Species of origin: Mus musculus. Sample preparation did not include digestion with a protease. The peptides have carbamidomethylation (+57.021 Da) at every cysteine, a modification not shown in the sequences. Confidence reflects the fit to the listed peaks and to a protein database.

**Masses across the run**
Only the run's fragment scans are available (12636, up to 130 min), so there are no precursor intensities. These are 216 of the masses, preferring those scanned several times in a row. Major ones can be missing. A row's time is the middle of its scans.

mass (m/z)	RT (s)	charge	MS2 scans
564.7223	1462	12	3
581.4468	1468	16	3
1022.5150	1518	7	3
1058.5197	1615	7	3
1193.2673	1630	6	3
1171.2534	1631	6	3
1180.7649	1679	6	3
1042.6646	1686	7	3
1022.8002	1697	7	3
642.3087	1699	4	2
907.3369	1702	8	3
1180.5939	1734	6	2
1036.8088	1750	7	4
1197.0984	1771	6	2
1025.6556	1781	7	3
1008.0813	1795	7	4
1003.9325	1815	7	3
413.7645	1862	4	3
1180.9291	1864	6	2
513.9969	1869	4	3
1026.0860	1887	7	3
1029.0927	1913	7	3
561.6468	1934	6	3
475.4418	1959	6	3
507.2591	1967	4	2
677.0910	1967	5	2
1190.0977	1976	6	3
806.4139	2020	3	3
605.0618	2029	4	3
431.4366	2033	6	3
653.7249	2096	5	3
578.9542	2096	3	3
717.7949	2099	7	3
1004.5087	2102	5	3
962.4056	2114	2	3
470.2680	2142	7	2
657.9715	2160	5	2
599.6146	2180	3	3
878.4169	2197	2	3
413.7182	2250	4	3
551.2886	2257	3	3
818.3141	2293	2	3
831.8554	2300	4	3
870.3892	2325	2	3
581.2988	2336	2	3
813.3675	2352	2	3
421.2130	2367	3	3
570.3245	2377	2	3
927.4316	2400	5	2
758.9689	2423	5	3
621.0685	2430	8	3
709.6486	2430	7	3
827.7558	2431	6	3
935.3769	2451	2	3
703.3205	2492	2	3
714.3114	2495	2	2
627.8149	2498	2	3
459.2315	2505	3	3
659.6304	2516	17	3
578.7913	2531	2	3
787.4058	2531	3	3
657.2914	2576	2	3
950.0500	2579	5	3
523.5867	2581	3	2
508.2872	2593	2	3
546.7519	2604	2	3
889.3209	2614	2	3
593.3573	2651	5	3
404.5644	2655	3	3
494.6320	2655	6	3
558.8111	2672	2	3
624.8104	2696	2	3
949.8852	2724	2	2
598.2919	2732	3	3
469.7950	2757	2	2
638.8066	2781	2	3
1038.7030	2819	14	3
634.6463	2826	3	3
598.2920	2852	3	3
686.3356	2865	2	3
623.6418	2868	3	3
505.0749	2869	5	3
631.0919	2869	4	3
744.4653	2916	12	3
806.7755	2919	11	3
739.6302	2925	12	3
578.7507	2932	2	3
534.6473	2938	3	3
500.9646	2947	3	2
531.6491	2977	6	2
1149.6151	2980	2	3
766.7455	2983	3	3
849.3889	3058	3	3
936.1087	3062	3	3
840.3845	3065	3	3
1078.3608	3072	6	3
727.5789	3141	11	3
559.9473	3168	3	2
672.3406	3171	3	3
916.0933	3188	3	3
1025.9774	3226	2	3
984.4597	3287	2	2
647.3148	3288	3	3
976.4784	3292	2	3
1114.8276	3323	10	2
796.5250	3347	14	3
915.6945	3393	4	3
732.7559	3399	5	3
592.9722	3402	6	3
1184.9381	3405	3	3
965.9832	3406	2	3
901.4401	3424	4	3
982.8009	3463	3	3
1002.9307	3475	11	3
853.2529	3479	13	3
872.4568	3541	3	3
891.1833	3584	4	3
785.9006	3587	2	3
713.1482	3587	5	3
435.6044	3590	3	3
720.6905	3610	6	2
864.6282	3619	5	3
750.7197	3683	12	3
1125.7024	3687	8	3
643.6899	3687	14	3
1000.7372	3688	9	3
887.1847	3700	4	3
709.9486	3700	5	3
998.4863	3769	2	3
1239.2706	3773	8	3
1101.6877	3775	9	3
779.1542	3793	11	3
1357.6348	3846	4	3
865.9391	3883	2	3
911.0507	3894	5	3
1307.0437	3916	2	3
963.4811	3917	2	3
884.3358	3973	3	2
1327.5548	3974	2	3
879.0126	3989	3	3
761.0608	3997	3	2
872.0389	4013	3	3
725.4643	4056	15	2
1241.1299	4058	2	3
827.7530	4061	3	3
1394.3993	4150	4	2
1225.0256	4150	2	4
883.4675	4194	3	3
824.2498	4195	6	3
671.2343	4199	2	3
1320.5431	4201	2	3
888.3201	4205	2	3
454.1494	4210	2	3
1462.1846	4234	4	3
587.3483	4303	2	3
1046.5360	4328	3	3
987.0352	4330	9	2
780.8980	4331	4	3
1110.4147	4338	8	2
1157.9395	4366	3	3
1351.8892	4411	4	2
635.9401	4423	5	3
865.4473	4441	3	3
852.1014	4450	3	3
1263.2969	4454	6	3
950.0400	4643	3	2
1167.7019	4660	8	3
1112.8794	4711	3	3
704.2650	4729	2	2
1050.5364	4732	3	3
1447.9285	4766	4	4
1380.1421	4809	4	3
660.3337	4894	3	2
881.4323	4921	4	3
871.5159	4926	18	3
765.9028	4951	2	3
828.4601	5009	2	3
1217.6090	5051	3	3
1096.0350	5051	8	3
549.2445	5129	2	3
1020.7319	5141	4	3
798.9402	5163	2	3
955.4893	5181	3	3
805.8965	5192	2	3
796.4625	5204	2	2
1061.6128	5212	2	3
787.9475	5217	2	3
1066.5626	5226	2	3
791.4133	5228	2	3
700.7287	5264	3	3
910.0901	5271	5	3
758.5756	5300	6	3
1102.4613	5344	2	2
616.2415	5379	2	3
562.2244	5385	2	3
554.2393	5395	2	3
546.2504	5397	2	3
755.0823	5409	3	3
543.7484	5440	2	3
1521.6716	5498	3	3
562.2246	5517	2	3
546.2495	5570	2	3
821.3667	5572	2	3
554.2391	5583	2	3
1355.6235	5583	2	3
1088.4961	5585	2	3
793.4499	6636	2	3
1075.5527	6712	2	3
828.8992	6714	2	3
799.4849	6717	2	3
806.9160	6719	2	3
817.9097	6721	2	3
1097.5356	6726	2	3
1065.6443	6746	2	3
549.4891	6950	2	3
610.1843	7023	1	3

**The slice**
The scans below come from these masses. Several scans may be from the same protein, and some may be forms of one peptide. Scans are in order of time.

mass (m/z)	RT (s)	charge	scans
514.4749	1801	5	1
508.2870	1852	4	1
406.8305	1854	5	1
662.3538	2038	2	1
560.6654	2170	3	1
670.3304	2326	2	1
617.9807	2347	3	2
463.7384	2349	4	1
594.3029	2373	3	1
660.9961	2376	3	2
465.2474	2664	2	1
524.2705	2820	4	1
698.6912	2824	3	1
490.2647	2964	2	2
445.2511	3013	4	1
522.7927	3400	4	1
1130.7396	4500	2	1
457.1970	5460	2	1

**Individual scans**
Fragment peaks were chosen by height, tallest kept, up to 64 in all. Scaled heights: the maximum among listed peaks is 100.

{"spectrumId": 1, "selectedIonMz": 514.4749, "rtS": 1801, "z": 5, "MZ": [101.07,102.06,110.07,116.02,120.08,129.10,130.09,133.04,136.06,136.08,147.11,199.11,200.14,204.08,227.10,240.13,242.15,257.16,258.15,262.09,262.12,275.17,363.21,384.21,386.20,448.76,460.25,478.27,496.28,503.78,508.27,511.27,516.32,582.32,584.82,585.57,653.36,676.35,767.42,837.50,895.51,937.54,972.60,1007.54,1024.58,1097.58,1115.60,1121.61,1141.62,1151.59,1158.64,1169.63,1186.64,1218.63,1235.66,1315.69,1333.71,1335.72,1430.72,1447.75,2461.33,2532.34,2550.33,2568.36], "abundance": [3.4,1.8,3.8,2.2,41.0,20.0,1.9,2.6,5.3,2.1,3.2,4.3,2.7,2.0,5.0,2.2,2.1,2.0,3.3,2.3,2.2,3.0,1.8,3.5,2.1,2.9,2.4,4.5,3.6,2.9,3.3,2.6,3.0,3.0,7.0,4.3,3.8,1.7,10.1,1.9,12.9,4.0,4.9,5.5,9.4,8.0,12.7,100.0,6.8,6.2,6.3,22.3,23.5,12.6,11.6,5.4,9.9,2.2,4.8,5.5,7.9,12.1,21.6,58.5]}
Potential peptides: not identified

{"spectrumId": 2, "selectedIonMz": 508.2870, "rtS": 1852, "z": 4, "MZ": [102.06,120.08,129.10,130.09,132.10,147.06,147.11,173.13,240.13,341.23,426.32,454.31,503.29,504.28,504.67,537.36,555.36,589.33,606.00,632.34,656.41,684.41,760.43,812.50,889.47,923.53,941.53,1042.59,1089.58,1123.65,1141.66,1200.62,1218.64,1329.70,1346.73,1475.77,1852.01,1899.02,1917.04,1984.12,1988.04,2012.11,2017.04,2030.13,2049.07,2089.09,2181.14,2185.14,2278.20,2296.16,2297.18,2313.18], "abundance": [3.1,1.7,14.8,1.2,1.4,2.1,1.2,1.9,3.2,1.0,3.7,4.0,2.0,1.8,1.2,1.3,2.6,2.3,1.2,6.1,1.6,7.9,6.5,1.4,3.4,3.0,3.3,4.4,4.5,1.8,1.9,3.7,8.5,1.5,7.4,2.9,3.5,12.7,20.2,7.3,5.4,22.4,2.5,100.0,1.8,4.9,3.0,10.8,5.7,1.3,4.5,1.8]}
Potential peptides:
1. LRAITEKETVEKERQSI (firm, 99%)
Protein: Secretogranin-3 (Scg3, P47867)
Identified fragments: 102.06 -> imm E; 132.10 -> y1; 341.23 -> b3; 426.32 -> a4; 454.31 -> b4; 503.29 -> y4; 537.36 -> b5-H2O; 555.36 -> b5; 632.34 -> y5; 656.41 -> a6; 684.41 -> b6; 760.43 -> y6; 812.50 -> b7; 889.47 -> y7; 923.53 -> b8-H2O; 941.53 -> b8; 1042.59 -> b9; 1123.65 -> b10-H2O; 1141.66 -> b10; 1200.62 -> y10-H2O; 1218.64 -> y10; 1329.70 -> y11-NH3; 1346.73 -> y11; 1475.77 -> y12; 1899.02 -> b16; 1917.04 -> y16; 2030.13 -> prec

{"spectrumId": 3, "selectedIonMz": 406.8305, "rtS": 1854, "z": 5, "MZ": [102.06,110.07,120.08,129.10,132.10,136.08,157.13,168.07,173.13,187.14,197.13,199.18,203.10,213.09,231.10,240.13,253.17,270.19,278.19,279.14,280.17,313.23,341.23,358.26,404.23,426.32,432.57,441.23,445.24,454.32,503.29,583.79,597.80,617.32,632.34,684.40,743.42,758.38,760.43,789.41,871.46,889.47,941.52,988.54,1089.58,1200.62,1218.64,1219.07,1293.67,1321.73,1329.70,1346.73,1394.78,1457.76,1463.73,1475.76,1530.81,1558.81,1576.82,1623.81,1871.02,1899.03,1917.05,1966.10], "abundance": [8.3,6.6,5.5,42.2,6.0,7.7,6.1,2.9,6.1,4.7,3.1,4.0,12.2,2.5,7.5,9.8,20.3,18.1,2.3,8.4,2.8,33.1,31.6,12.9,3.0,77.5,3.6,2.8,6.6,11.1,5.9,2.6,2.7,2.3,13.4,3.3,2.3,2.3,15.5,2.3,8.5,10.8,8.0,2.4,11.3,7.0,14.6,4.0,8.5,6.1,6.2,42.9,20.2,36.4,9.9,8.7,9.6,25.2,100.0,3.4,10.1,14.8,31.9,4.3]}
The same neutral mass as scan 2, in a different charge state and at about the same time. Shared peaks include that scan's y4, y5, y6, y7, y10, y11, y12 and y16.
Potential peptides:
1. LRAITEKETVEKERQSI (firm, 99%)
Protein: Secretogranin-3 (Scg3, P47867)
Identified fragments: 102.06 -> imm E; 132.10 -> y1; 203.10 -> internal-TE-CO; 213.09 -> internal-TE-H2O; 231.10 -> internal-TE; 253.17 -> b2-NH3; 270.19 -> b2; 278.19 -> b5 2+; 313.23 -> a3; 341.23 -> b3; 426.32 -> a4; 445.24 -> y7 2+; 454.32 -> b4; 503.29 -> y4; 632.34 -> y5; 684.40 -> b6; 760.43 -> y6; 871.46 -> y7-H2O; 889.47 -> y7; 988.54 -> y8; 1089.58 -> y9; 1200.62 -> y10-H2O; 1218.64 -> y10; 1329.70 -> y11-NH3; 1346.73 -> y11; 1457.76 -> y12-H2O; 1475.76 -> y12; 1558.81 -> y13-H2O; 1576.82 -> y13; 1899.03 -> b16; 1917.05 -> y16

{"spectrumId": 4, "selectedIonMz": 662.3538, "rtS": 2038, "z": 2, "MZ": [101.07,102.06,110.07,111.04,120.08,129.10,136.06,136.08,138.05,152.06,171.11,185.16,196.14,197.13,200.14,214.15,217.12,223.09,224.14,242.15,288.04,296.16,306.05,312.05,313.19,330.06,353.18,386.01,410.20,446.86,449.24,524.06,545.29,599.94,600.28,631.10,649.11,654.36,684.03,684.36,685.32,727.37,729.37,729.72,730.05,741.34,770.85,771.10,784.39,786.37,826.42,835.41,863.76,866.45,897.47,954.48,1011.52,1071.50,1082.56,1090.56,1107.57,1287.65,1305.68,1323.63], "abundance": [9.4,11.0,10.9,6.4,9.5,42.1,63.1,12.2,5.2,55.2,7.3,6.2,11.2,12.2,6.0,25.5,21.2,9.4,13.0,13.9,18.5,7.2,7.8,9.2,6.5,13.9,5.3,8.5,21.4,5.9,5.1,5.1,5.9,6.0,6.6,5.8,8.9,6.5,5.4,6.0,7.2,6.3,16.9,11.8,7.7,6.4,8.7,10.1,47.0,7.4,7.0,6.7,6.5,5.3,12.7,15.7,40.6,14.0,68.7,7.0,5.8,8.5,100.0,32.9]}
Potential peptides:
1. QLAGGIGERPQPT (firm, 99%)
Protein: Phosphoacetylglucosamine mutase (Pgm3, Q9CYR6)
Identified fragments: 101.07 -> a1; 102.06 -> y1-H2O; 214.15 -> a2; 217.12 -> y2; 224.14 -> b2-H2O; 242.15 -> b2; 296.16 -> b3-NH3; 313.19 -> b3; 353.18 -> b4-NH3; 410.20 -> b5-NH3; 449.24 -> y8 2+; 545.29 -> b11-H2O 2+; 727.37 -> y6; 784.39 -> y7; 897.47 -> y8; 954.48 -> y9; 1011.52 -> y10; 1082.56 -> y11; 1090.56 -> b11-NH3; 1107.57 -> b11

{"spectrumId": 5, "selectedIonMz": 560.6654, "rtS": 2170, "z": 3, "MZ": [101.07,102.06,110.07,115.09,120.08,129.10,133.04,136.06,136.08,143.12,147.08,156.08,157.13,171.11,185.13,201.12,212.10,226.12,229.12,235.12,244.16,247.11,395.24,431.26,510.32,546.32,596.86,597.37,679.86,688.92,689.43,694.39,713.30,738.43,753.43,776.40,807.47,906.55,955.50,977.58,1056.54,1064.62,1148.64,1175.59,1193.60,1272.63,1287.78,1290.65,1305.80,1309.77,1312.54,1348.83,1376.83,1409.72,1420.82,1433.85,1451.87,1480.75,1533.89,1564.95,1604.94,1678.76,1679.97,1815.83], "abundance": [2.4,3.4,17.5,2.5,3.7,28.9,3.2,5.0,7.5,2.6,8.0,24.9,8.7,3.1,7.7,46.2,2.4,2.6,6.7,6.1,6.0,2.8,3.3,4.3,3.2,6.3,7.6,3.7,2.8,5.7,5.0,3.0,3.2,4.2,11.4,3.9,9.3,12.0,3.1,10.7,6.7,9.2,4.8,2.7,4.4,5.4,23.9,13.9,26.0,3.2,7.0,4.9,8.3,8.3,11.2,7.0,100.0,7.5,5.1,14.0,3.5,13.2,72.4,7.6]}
Potential peptides:
1. DLPQRKPSLVASKLAG (good, 90%)
Protein: cAMP-regulated phosphoprotein 19 (Arpp19, P56212)
Identified fragments: 101.07 -> imm Q; 147.08 -> y2; 201.12 -> a2; 229.12 -> b2; 546.32 -> y6; 694.39 -> internal-PQRKPS; 738.43 -> b6; 1420.82 -> b13; 1433.85 -> y14-H2O; 1451.87 -> y14; 1533.89 -> b14; 1564.95 -> y15; 1604.94 -> b15; 1679.97 -> prec

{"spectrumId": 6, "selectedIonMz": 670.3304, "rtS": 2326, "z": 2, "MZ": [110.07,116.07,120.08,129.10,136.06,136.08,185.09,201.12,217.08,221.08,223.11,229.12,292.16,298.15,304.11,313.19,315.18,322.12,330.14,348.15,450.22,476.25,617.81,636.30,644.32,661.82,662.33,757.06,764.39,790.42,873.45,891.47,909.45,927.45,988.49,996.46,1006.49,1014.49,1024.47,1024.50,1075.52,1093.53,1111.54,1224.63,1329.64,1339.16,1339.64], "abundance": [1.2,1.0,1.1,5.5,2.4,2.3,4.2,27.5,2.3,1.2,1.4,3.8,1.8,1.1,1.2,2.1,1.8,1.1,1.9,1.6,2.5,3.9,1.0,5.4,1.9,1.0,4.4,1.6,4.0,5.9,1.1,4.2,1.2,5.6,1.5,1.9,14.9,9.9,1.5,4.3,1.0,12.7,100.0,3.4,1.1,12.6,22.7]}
Potential peptides:
1. DIPSYKWKTDS (firm, 99%)
Protein: CUB and zona pellucida-like domain-containing protein 1 (Cuzd1, P70412)
Identified fragments: 136.08 -> imm Y; 185.09 -> internal-PS; 201.12 -> a2; 217.08 -> internal-TD; 221.08 -> y2; 229.12 -> b2; 292.16 -> internal-YK; 304.11 -> y3-H2O; 315.18 -> internal-KW; 322.12 -> y3; 330.14 -> internal-PSY-H2O; 348.15 -> internal-PSY; 450.22 -> y4; 476.25 -> internal-PSYK; 617.81 -> b10 2+; 636.30 -> y5; 661.82 -> prec-NH3 2+; 662.33 -> internal-PSYKW; 764.39 -> y6; 790.42 -> internal-PSYKWK; 909.45 -> y7-H2O; 927.45 -> y7; 1014.49 -> y8; 1093.53 -> y9-H2O; 1111.54 -> y9; 1224.63 -> y10; 1339.64 -> prec

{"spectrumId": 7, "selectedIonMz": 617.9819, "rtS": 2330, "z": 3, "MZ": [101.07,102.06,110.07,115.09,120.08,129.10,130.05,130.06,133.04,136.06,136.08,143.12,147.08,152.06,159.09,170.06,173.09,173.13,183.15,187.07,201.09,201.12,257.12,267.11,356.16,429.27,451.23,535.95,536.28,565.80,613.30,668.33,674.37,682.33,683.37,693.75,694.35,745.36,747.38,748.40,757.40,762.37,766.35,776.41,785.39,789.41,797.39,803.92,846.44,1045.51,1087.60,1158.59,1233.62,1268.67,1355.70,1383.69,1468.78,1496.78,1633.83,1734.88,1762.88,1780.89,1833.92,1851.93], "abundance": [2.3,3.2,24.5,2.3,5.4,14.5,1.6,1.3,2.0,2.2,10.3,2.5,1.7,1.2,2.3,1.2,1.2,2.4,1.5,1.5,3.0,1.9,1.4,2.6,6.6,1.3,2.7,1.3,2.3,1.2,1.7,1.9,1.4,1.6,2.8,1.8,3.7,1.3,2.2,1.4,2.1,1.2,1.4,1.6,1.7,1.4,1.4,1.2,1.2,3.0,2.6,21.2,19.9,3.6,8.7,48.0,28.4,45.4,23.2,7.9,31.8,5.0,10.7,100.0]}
Potential peptides:
1. DRSASRDSGLLPQIHEA (good, 90%)
Protein: CUB and zona pellucida-like domain-containing protein 1 (Cuzd1, P70412)
Identified fragments: 101.07 -> imm Q; 102.06 -> imm E; 110.07 -> imm H; 201.09 -> y2-H2O; 267.11 -> internal-HE; 356.16 -> y3; 451.23 -> y4-H2O; 694.35 -> y6; 747.38 -> y14 2+; 1045.51 -> b10; 1158.59 -> b11; 1355.70 -> a13; 1383.69 -> b13; 1468.78 -> a14; 1496.78 -> b14; 1633.83 -> b15; 1734.88 -> a16; 1762.88 -> b16; 1851.93 -> prec

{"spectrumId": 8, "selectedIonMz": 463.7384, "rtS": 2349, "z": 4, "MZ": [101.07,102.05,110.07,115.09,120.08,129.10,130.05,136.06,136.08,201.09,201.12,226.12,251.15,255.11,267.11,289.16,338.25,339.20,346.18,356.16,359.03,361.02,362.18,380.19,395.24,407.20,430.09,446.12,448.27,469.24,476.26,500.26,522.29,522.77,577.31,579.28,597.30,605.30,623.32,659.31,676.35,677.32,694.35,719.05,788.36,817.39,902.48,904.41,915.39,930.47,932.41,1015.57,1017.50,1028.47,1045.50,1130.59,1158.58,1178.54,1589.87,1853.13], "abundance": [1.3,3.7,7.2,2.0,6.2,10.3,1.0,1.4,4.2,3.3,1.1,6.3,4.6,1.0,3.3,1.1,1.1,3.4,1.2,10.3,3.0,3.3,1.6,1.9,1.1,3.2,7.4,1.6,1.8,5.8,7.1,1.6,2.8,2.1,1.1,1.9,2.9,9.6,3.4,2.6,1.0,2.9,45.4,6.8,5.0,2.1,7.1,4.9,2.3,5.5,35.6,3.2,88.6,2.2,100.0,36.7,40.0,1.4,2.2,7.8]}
Same neutral mass as scan 7, in a different charge state and at about the same time. Shared peaks include that scan's b10, b11, y3 and y6.
Potential peptides:
1. DRSASRDSGLLPQIHEA (good, 90%)
Protein: CUB and zona pellucida-like domain-containing protein 1 (Cuzd1, P70412)
Identified fragments: 101.07 -> imm Q; 102.05 -> imm E; 110.07 -> imm H; 201.09 -> y2-H2O; 226.12 -> y4-H2O 2+; 251.15 -> internal-IH; 255.11 -> b2-NH3; 267.11 -> internal-HE; 339.20 -> internal-LPQ; 356.16 -> y3; 362.18 -> internal-IHE-H2O; 380.19 -> internal-IHE; 469.24 -> y4; 476.26 -> internal-PQIH; 579.28 -> y5-H2O; 597.30 -> y5; 605.30 -> internal-PQIHE; 677.32 -> y6-NH3; 694.35 -> y6; 788.36 -> b7; 915.39 -> b9-NH3; 932.41 -> b9; 1017.50 -> a10; 1028.47 -> b10-NH3; 1045.50 -> b10; 1130.59 -> a11; 1158.58 -> b11

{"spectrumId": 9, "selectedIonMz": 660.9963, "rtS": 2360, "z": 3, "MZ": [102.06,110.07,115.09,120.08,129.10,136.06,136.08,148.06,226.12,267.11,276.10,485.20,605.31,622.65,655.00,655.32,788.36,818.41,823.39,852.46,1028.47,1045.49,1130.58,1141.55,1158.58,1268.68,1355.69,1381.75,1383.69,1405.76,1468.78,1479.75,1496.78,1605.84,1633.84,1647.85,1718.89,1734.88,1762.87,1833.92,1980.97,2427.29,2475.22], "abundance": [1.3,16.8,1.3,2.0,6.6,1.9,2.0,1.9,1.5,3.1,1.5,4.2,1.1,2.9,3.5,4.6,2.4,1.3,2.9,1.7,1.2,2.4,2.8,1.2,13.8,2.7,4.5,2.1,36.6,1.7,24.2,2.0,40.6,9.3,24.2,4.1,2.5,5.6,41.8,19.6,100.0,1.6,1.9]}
Compared with scan 8, the neutral mass is about 129.04 Da heavier. The peaks in common include scan 8's b7, b10 and b11. Moved by the same mass: that scan's y3 to 485.20 (y4 here), y6 to 823.39 (y7 here).
Potential peptides:
1. DRSASRDSGLLPQIHEAE (good, 90%)
Protein: CUB and zona pellucida-like domain-containing protein 1 (Cuzd1, P70412)
Identified fragments: 102.06 -> imm E; 110.07 -> imm H; 148.06 -> y1; 226.12 -> internal-PQ; 267.11 -> internal-HE; 485.20 -> y4; 605.31 -> internal-PQIHE; 622.65 -> y17 3+; 655.00 -> prec-H2O 3+; 655.32 -> prec-NH3 3+; 788.36 -> b7; 823.39 -> y7; 1028.47 -> b10-NH3; 1045.49 -> b10; 1130.58 -> a11; 1141.55 -> b11-NH3; 1158.58 -> b11; 1355.69 -> a13; 1383.69 -> b13; 1468.78 -> a14; 1479.75 -> b14-NH3; 1496.78 -> b14; 1605.84 -> a15; 1633.84 -> b15; 1734.88 -> a16; 1762.87 -> b16; 1833.92 -> b17; 1980.97 -> prec

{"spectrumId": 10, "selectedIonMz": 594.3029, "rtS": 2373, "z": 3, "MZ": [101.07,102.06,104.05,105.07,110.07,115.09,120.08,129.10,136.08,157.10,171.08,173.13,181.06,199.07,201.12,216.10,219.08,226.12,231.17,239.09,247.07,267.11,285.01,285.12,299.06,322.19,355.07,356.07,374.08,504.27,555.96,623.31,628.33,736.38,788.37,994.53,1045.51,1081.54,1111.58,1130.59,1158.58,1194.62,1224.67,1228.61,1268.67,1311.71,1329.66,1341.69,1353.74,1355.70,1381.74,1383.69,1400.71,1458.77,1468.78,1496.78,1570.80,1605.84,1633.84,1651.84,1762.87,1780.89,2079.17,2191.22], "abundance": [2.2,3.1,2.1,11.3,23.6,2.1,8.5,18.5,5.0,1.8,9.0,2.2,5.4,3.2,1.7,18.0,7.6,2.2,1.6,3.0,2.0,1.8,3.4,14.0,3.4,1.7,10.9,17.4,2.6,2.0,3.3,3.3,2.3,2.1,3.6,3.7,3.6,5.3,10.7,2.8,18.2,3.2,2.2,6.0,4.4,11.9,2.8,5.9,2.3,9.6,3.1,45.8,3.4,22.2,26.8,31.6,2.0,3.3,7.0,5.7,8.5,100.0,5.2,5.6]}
Against scan 7, this peptide measures about 71.04 Da lighter. The peaks in common include scan 7's b10, b11, b13, b14 and b15. Moved by the same mass: that scan's y3 to 285.12 (y2 here), y6 to 623.31 (y5 here).
Potential peptides:
1. DRSASRDSGLLPQIHE (good, 90%)
Protein: CUB and zona pellucida-like domain-containing protein 1 (Cuzd1, P70412)
Identified fragments: 102.06 -> imm E; 110.07 -> imm H; 267.11 -> y2-H2O; 285.12 -> y2; 555.96 -> y15 3+; 623.31 -> y5; 628.33 -> b12 2+; 788.37 -> b7; 1045.51 -> b10; 1130.59 -> a11; 1158.58 -> b11; 1355.70 -> a13; 1383.69 -> b13; 1468.78 -> a14; 1496.78 -> b14; 1605.84 -> a15; 1633.84 -> b15; 1780.89 -> prec

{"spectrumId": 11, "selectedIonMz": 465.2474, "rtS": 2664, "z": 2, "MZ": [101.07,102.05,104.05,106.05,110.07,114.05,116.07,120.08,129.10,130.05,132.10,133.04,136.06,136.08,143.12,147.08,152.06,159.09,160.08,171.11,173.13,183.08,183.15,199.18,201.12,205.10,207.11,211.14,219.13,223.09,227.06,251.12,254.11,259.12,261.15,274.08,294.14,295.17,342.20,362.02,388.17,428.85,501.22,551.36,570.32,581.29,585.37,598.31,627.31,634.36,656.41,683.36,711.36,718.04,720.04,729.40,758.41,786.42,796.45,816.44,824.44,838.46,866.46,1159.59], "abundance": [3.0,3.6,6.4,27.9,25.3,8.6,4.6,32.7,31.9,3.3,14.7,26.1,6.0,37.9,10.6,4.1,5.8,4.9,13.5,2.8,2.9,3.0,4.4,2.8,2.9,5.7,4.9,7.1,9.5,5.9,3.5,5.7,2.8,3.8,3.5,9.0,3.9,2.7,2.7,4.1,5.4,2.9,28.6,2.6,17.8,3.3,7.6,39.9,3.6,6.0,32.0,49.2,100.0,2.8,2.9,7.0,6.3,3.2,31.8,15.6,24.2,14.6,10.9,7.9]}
Potential peptides:
1. (ac)-ACARPLIS (good, 95%)
Protein: Large ribosomal subunit protein uL4 (Rpl4, Q9D8E6)
Identified fragments: 106.05 -> y1; 114.05 -> b1; 133.04 -> imm C(cam); 201.12 -> y2-H2O; 219.13 -> y2; 251.12 -> b4 2+; 274.08 -> b2; 388.17 -> internal-CAR; 501.22 -> b4; 585.37 -> y5; 656.41 -> y6; 683.36 -> a6; 711.36 -> b6; 796.45 -> a7; 816.44 -> y7; 824.44 -> b7

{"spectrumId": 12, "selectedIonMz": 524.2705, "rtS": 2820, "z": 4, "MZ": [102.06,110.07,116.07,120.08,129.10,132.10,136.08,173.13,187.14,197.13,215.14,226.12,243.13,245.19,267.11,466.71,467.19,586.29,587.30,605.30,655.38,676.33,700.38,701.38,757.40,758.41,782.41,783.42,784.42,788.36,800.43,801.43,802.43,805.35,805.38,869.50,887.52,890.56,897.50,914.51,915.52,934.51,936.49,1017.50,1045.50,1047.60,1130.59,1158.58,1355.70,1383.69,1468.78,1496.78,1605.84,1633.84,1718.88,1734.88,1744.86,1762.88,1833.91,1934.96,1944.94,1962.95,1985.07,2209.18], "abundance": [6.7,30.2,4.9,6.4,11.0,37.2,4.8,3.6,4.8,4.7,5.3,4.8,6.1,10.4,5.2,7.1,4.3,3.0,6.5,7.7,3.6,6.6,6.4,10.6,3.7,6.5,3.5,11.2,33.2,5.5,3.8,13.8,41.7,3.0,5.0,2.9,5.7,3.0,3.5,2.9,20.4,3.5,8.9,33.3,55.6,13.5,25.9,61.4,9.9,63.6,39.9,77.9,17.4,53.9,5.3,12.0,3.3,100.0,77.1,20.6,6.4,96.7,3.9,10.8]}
Relative to scan 9, the neutral mass is about 113.09 Da heavier. The peaks in common include scan 9's b7, b10, b11, b13, b14, b15, b16 and b17.
Potential peptides:
1. DRSASRDSGLLPQIHEAEI (firm, 99%)
Protein: CUB and zona pellucida-like domain-containing protein 1 (Cuzd1, P70412)
Identified fragments: 102.06 -> imm E; 110.07 -> imm H; 132.10 -> y1; 226.12 -> internal-PQ; 243.13 -> y2-H2O; 267.11 -> internal-HE; 466.71 -> b9 2+; 605.30 -> internal-PQIHE; 676.33 -> internal-PQIHEA; 788.36 -> b7; 1017.50 -> a10; 1045.50 -> b10; 1130.59 -> a11; 1158.58 -> b11; 1355.70 -> a13; 1383.69 -> b13; 1468.78 -> a14; 1496.78 -> b14; 1605.84 -> a15; 1633.84 -> b15; 1734.88 -> a16; 1744.86 -> b16-H2O; 1762.88 -> b16; 1833.91 -> b17; 1934.96 -> a18; 1944.94 -> b18-H2O; 1962.95 -> b18

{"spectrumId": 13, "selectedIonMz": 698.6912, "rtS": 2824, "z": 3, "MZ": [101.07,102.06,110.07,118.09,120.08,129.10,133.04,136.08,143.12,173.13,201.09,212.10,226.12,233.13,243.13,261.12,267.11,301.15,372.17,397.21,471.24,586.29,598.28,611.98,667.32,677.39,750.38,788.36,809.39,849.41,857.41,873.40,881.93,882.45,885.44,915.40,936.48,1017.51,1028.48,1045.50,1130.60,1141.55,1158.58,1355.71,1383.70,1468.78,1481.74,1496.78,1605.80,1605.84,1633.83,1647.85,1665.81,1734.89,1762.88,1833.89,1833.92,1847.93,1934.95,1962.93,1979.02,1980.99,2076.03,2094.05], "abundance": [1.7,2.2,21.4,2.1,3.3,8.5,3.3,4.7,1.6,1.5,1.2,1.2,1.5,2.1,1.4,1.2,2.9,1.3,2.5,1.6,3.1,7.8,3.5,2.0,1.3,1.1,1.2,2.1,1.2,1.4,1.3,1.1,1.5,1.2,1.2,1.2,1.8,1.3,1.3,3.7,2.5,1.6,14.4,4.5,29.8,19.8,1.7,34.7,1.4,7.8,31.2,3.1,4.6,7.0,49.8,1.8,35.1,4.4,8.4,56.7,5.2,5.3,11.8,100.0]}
The same neutral mass as scan 12, in a different charge state and at about the same time. The peaks in common include scan 12's b7, b10, b11, b13, b14, b15, b16 and b17.
Potential peptides:
1. DRSASRDSGLLPQIHEAEI (firm, 99%)
Protein: CUB and zona pellucida-like domain-containing protein 1 (Cuzd1, P70412)
Identified fragments: 102.06 -> imm E; 110.07 -> imm H; 201.09 -> internal-EA; 226.12 -> internal-PQ; 243.13 -> y2-H2O; 267.11 -> internal-HE; 598.28 -> y5; 788.36 -> b7; 915.40 -> b9-NH3; 936.48 -> y8; 1017.51 -> a10; 1028.48 -> b10-NH3; 1045.50 -> b10; 1130.60 -> a11; 1141.55 -> b11-NH3; 1158.58 -> b11; 1383.70 -> b13; 1468.78 -> a14; 1496.78 -> b14; 1605.84 -> a15; 1633.83 -> b15; 1734.89 -> a16; 1762.88 -> b16; 1833.92 -> b17; 1979.02 -> y18; 2094.05 -> prec

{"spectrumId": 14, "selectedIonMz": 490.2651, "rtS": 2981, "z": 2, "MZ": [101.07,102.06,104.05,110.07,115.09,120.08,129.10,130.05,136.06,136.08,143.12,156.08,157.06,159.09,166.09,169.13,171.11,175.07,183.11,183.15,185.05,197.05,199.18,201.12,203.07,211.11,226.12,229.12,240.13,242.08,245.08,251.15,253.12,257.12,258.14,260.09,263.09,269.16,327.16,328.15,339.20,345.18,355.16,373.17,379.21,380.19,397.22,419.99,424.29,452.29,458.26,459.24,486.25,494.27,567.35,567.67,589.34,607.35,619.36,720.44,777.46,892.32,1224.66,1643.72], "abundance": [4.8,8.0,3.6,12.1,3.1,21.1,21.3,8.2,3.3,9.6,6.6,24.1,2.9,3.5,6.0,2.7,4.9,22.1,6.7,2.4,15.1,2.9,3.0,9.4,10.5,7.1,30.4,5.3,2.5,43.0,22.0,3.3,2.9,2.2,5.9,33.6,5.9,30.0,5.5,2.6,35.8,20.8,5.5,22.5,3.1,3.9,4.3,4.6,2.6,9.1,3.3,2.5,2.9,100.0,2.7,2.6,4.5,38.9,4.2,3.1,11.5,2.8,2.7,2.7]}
Potential peptides:
1. DSGLLPQIH (firm, 99%)
Protein: CUB and zona pellucida-like domain-containing protein 1 (Cuzd1, P70412)
Identified fragments: 101.07 -> imm Q; 110.07 -> imm H; 143.12 -> internal-GL-CO; 156.08 -> y1; 171.11 -> internal-GL; 175.07 -> a2; 185.05 -> b2-H2O; 203.07 -> b2; 226.12 -> internal-PQ; 240.13 -> internal-SGL-H2O; 242.08 -> b3-H2O; 251.15 -> y2-H2O; 258.14 -> internal-SGL; 260.09 -> b3; 269.16 -> y2; 339.20 -> internal-LPQ; 345.18 -> a4; 355.16 -> b4-H2O; 373.17 -> b4; 379.21 -> y3-H2O; 380.19 -> y3-NH3; 397.22 -> y3; 452.29 -> internal-LLPQ; 458.26 -> a5; 486.25 -> b5; 494.27 -> y4; 607.35 -> y5; 720.44 -> y6; 777.46 -> y7

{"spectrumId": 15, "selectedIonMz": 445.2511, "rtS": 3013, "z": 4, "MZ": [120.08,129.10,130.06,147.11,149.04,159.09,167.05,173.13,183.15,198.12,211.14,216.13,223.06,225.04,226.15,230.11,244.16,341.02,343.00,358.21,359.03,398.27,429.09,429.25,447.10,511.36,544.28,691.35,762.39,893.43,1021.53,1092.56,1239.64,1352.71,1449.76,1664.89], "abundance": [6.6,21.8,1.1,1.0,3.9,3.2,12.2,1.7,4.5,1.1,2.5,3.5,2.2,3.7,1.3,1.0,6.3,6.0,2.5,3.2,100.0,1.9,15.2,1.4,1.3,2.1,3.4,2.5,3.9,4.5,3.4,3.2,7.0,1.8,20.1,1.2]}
Potential peptides:
1. LSKPIFAKMAFWNPK (firm, 99%)
Protein: Glutathione S-transferase Mu 2 (Gstm2, P15626)
Identified fragments: 120.08 -> imm F; 129.10 -> y1-H2O; 147.11 -> y1; 159.09 -> imm W; 173.13 -> a2; 226.15 -> y2-H2O; 244.16 -> y2; 358.21 -> y3; 429.25 -> internal-PIFA; 544.28 -> y4; 691.35 -> y5; 762.39 -> y6; 893.43 -> y7; 1021.53 -> y8; 1092.56 -> y9; 1239.64 -> y10; 1352.71 -> y11; 1449.76 -> y12; 1664.89 -> y14

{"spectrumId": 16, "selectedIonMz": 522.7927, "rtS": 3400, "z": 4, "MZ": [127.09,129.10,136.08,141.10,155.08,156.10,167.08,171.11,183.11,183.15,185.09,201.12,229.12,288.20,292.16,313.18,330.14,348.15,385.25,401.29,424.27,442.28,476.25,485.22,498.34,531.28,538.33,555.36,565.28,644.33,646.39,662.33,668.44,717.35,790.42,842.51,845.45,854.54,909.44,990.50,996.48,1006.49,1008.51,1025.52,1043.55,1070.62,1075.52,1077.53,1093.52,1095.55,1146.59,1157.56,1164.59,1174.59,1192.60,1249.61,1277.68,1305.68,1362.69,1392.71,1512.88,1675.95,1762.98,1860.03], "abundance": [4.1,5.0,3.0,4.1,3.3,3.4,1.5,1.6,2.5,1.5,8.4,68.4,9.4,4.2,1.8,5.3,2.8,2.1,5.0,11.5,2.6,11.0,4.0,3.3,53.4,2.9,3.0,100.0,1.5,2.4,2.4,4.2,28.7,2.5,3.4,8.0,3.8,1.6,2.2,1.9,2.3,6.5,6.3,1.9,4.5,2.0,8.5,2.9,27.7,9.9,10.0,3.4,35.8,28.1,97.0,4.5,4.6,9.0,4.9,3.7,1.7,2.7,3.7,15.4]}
Compared with scan 6, the neutral mass is about 748.50 Da heavier. Recurring here: that scan's b2. Shifted by that mass: that scan's y3 to 1070.62 (y10 here), y6 to 1512.88 (y13 here), y7 to 1675.95 (y14 here), y8 to 1762.98 (y15 here), y9 to 1860.03 (y16 here).
Potential peptides:
1. DIPSYKWKTDSVIGPIRL (firm, 99%)
Protein: CUB and zona pellucida-like domain-containing protein 1 (Cuzd1, P70412)
Identified fragments: 127.09 -> internal-GP-CO; 136.08 -> imm Y; 155.08 -> internal-GP; 167.08 -> internal-PS-H2O; 171.11 -> internal-IG; 185.09 -> internal-PS; 201.12 -> a2; 229.12 -> b2; 288.20 -> y2; 292.16 -> internal-YK; 330.14 -> internal-PSY-H2O; 348.15 -> internal-PSY; 401.29 -> y3; 424.27 -> internal-GPIR; 476.25 -> internal-PSYK; 498.34 -> y4; 538.33 -> y5-NH3; 555.36 -> y5; 565.28 -> internal-SYKW; 662.33 -> internal-PSYKW; 668.44 -> y6; 790.42 -> internal-PSYKWK; 854.54 -> y8; 1070.62 -> y10; 1512.88 -> y13; 1675.95 -> y14; 1762.98 -> y15; 1860.03 -> y16

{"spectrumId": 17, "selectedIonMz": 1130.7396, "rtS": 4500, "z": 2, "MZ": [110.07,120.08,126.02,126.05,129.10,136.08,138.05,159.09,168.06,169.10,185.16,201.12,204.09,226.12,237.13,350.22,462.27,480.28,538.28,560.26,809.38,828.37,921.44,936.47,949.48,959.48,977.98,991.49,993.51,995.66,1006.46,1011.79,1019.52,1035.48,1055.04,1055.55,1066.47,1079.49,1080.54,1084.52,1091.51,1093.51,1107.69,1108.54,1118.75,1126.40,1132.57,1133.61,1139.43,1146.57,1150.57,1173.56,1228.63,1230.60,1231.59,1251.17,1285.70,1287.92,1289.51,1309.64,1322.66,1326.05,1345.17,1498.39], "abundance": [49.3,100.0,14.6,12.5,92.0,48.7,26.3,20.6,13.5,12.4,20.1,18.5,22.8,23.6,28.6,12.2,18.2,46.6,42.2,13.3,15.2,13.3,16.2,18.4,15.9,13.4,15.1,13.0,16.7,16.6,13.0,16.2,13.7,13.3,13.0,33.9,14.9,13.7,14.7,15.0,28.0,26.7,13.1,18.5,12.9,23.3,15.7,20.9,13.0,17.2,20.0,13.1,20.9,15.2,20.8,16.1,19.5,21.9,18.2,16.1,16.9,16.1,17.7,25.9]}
Potential peptides: unknown

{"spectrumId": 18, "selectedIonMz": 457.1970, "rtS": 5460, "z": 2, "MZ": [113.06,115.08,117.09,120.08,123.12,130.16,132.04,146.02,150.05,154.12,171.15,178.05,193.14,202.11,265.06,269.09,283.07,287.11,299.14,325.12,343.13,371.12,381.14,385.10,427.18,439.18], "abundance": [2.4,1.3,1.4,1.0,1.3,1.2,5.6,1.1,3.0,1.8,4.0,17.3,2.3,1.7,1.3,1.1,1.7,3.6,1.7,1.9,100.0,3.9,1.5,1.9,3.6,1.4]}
Potential peptides: no peptide assigned

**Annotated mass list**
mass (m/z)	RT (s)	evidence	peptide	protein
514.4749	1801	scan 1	unassigned	-
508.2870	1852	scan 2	LRAITEKETVEKERQSI	Scg3
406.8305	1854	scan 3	LRAITEKETVEKERQSI	Scg3
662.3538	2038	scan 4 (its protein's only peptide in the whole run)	QLAGGIGERPQPT	Pgm3 (rests on one peptide)
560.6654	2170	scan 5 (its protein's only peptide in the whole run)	DLPQRKPSLVASKLAG	Arpp19 (rests on one peptide)
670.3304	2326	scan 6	DIPSYKWKTDS	Cuzd1
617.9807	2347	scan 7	DRSASRDSGLLPQIHEA	Cuzd1
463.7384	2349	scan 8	DRSASRDSGLLPQIHEA	Cuzd1
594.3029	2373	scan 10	DRSASRDSGLLPQIHE	Cuzd1
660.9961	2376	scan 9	DRSASRDSGLLPQIHEAE	Cuzd1
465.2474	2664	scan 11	(ac)-ACARPLIS	Rpl4
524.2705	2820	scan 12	DRSASRDSGLLPQIHEAEI	Cuzd1
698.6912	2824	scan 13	DRSASRDSGLLPQIHEAEI	Cuzd1
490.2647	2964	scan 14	DSGLLPQIH	Cuzd1
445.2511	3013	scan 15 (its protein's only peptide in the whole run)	LSKPIFAKMAFWNPK	Gstm2 (rests on one peptide)
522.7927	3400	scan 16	DIPSYKWKTDSVIGPIRL	Cuzd1
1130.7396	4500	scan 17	unassigned	-
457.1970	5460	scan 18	unassigned	-

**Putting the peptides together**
- Scans 6, 7, 8, 9, 10, 12, 13, 14 and 16: 7 peptides of CUB and zona pellucida-like domain-containing protein 1 (Cuzd1, P70412). These scans cover residues 523-540 and 543-561 of its 607 residues.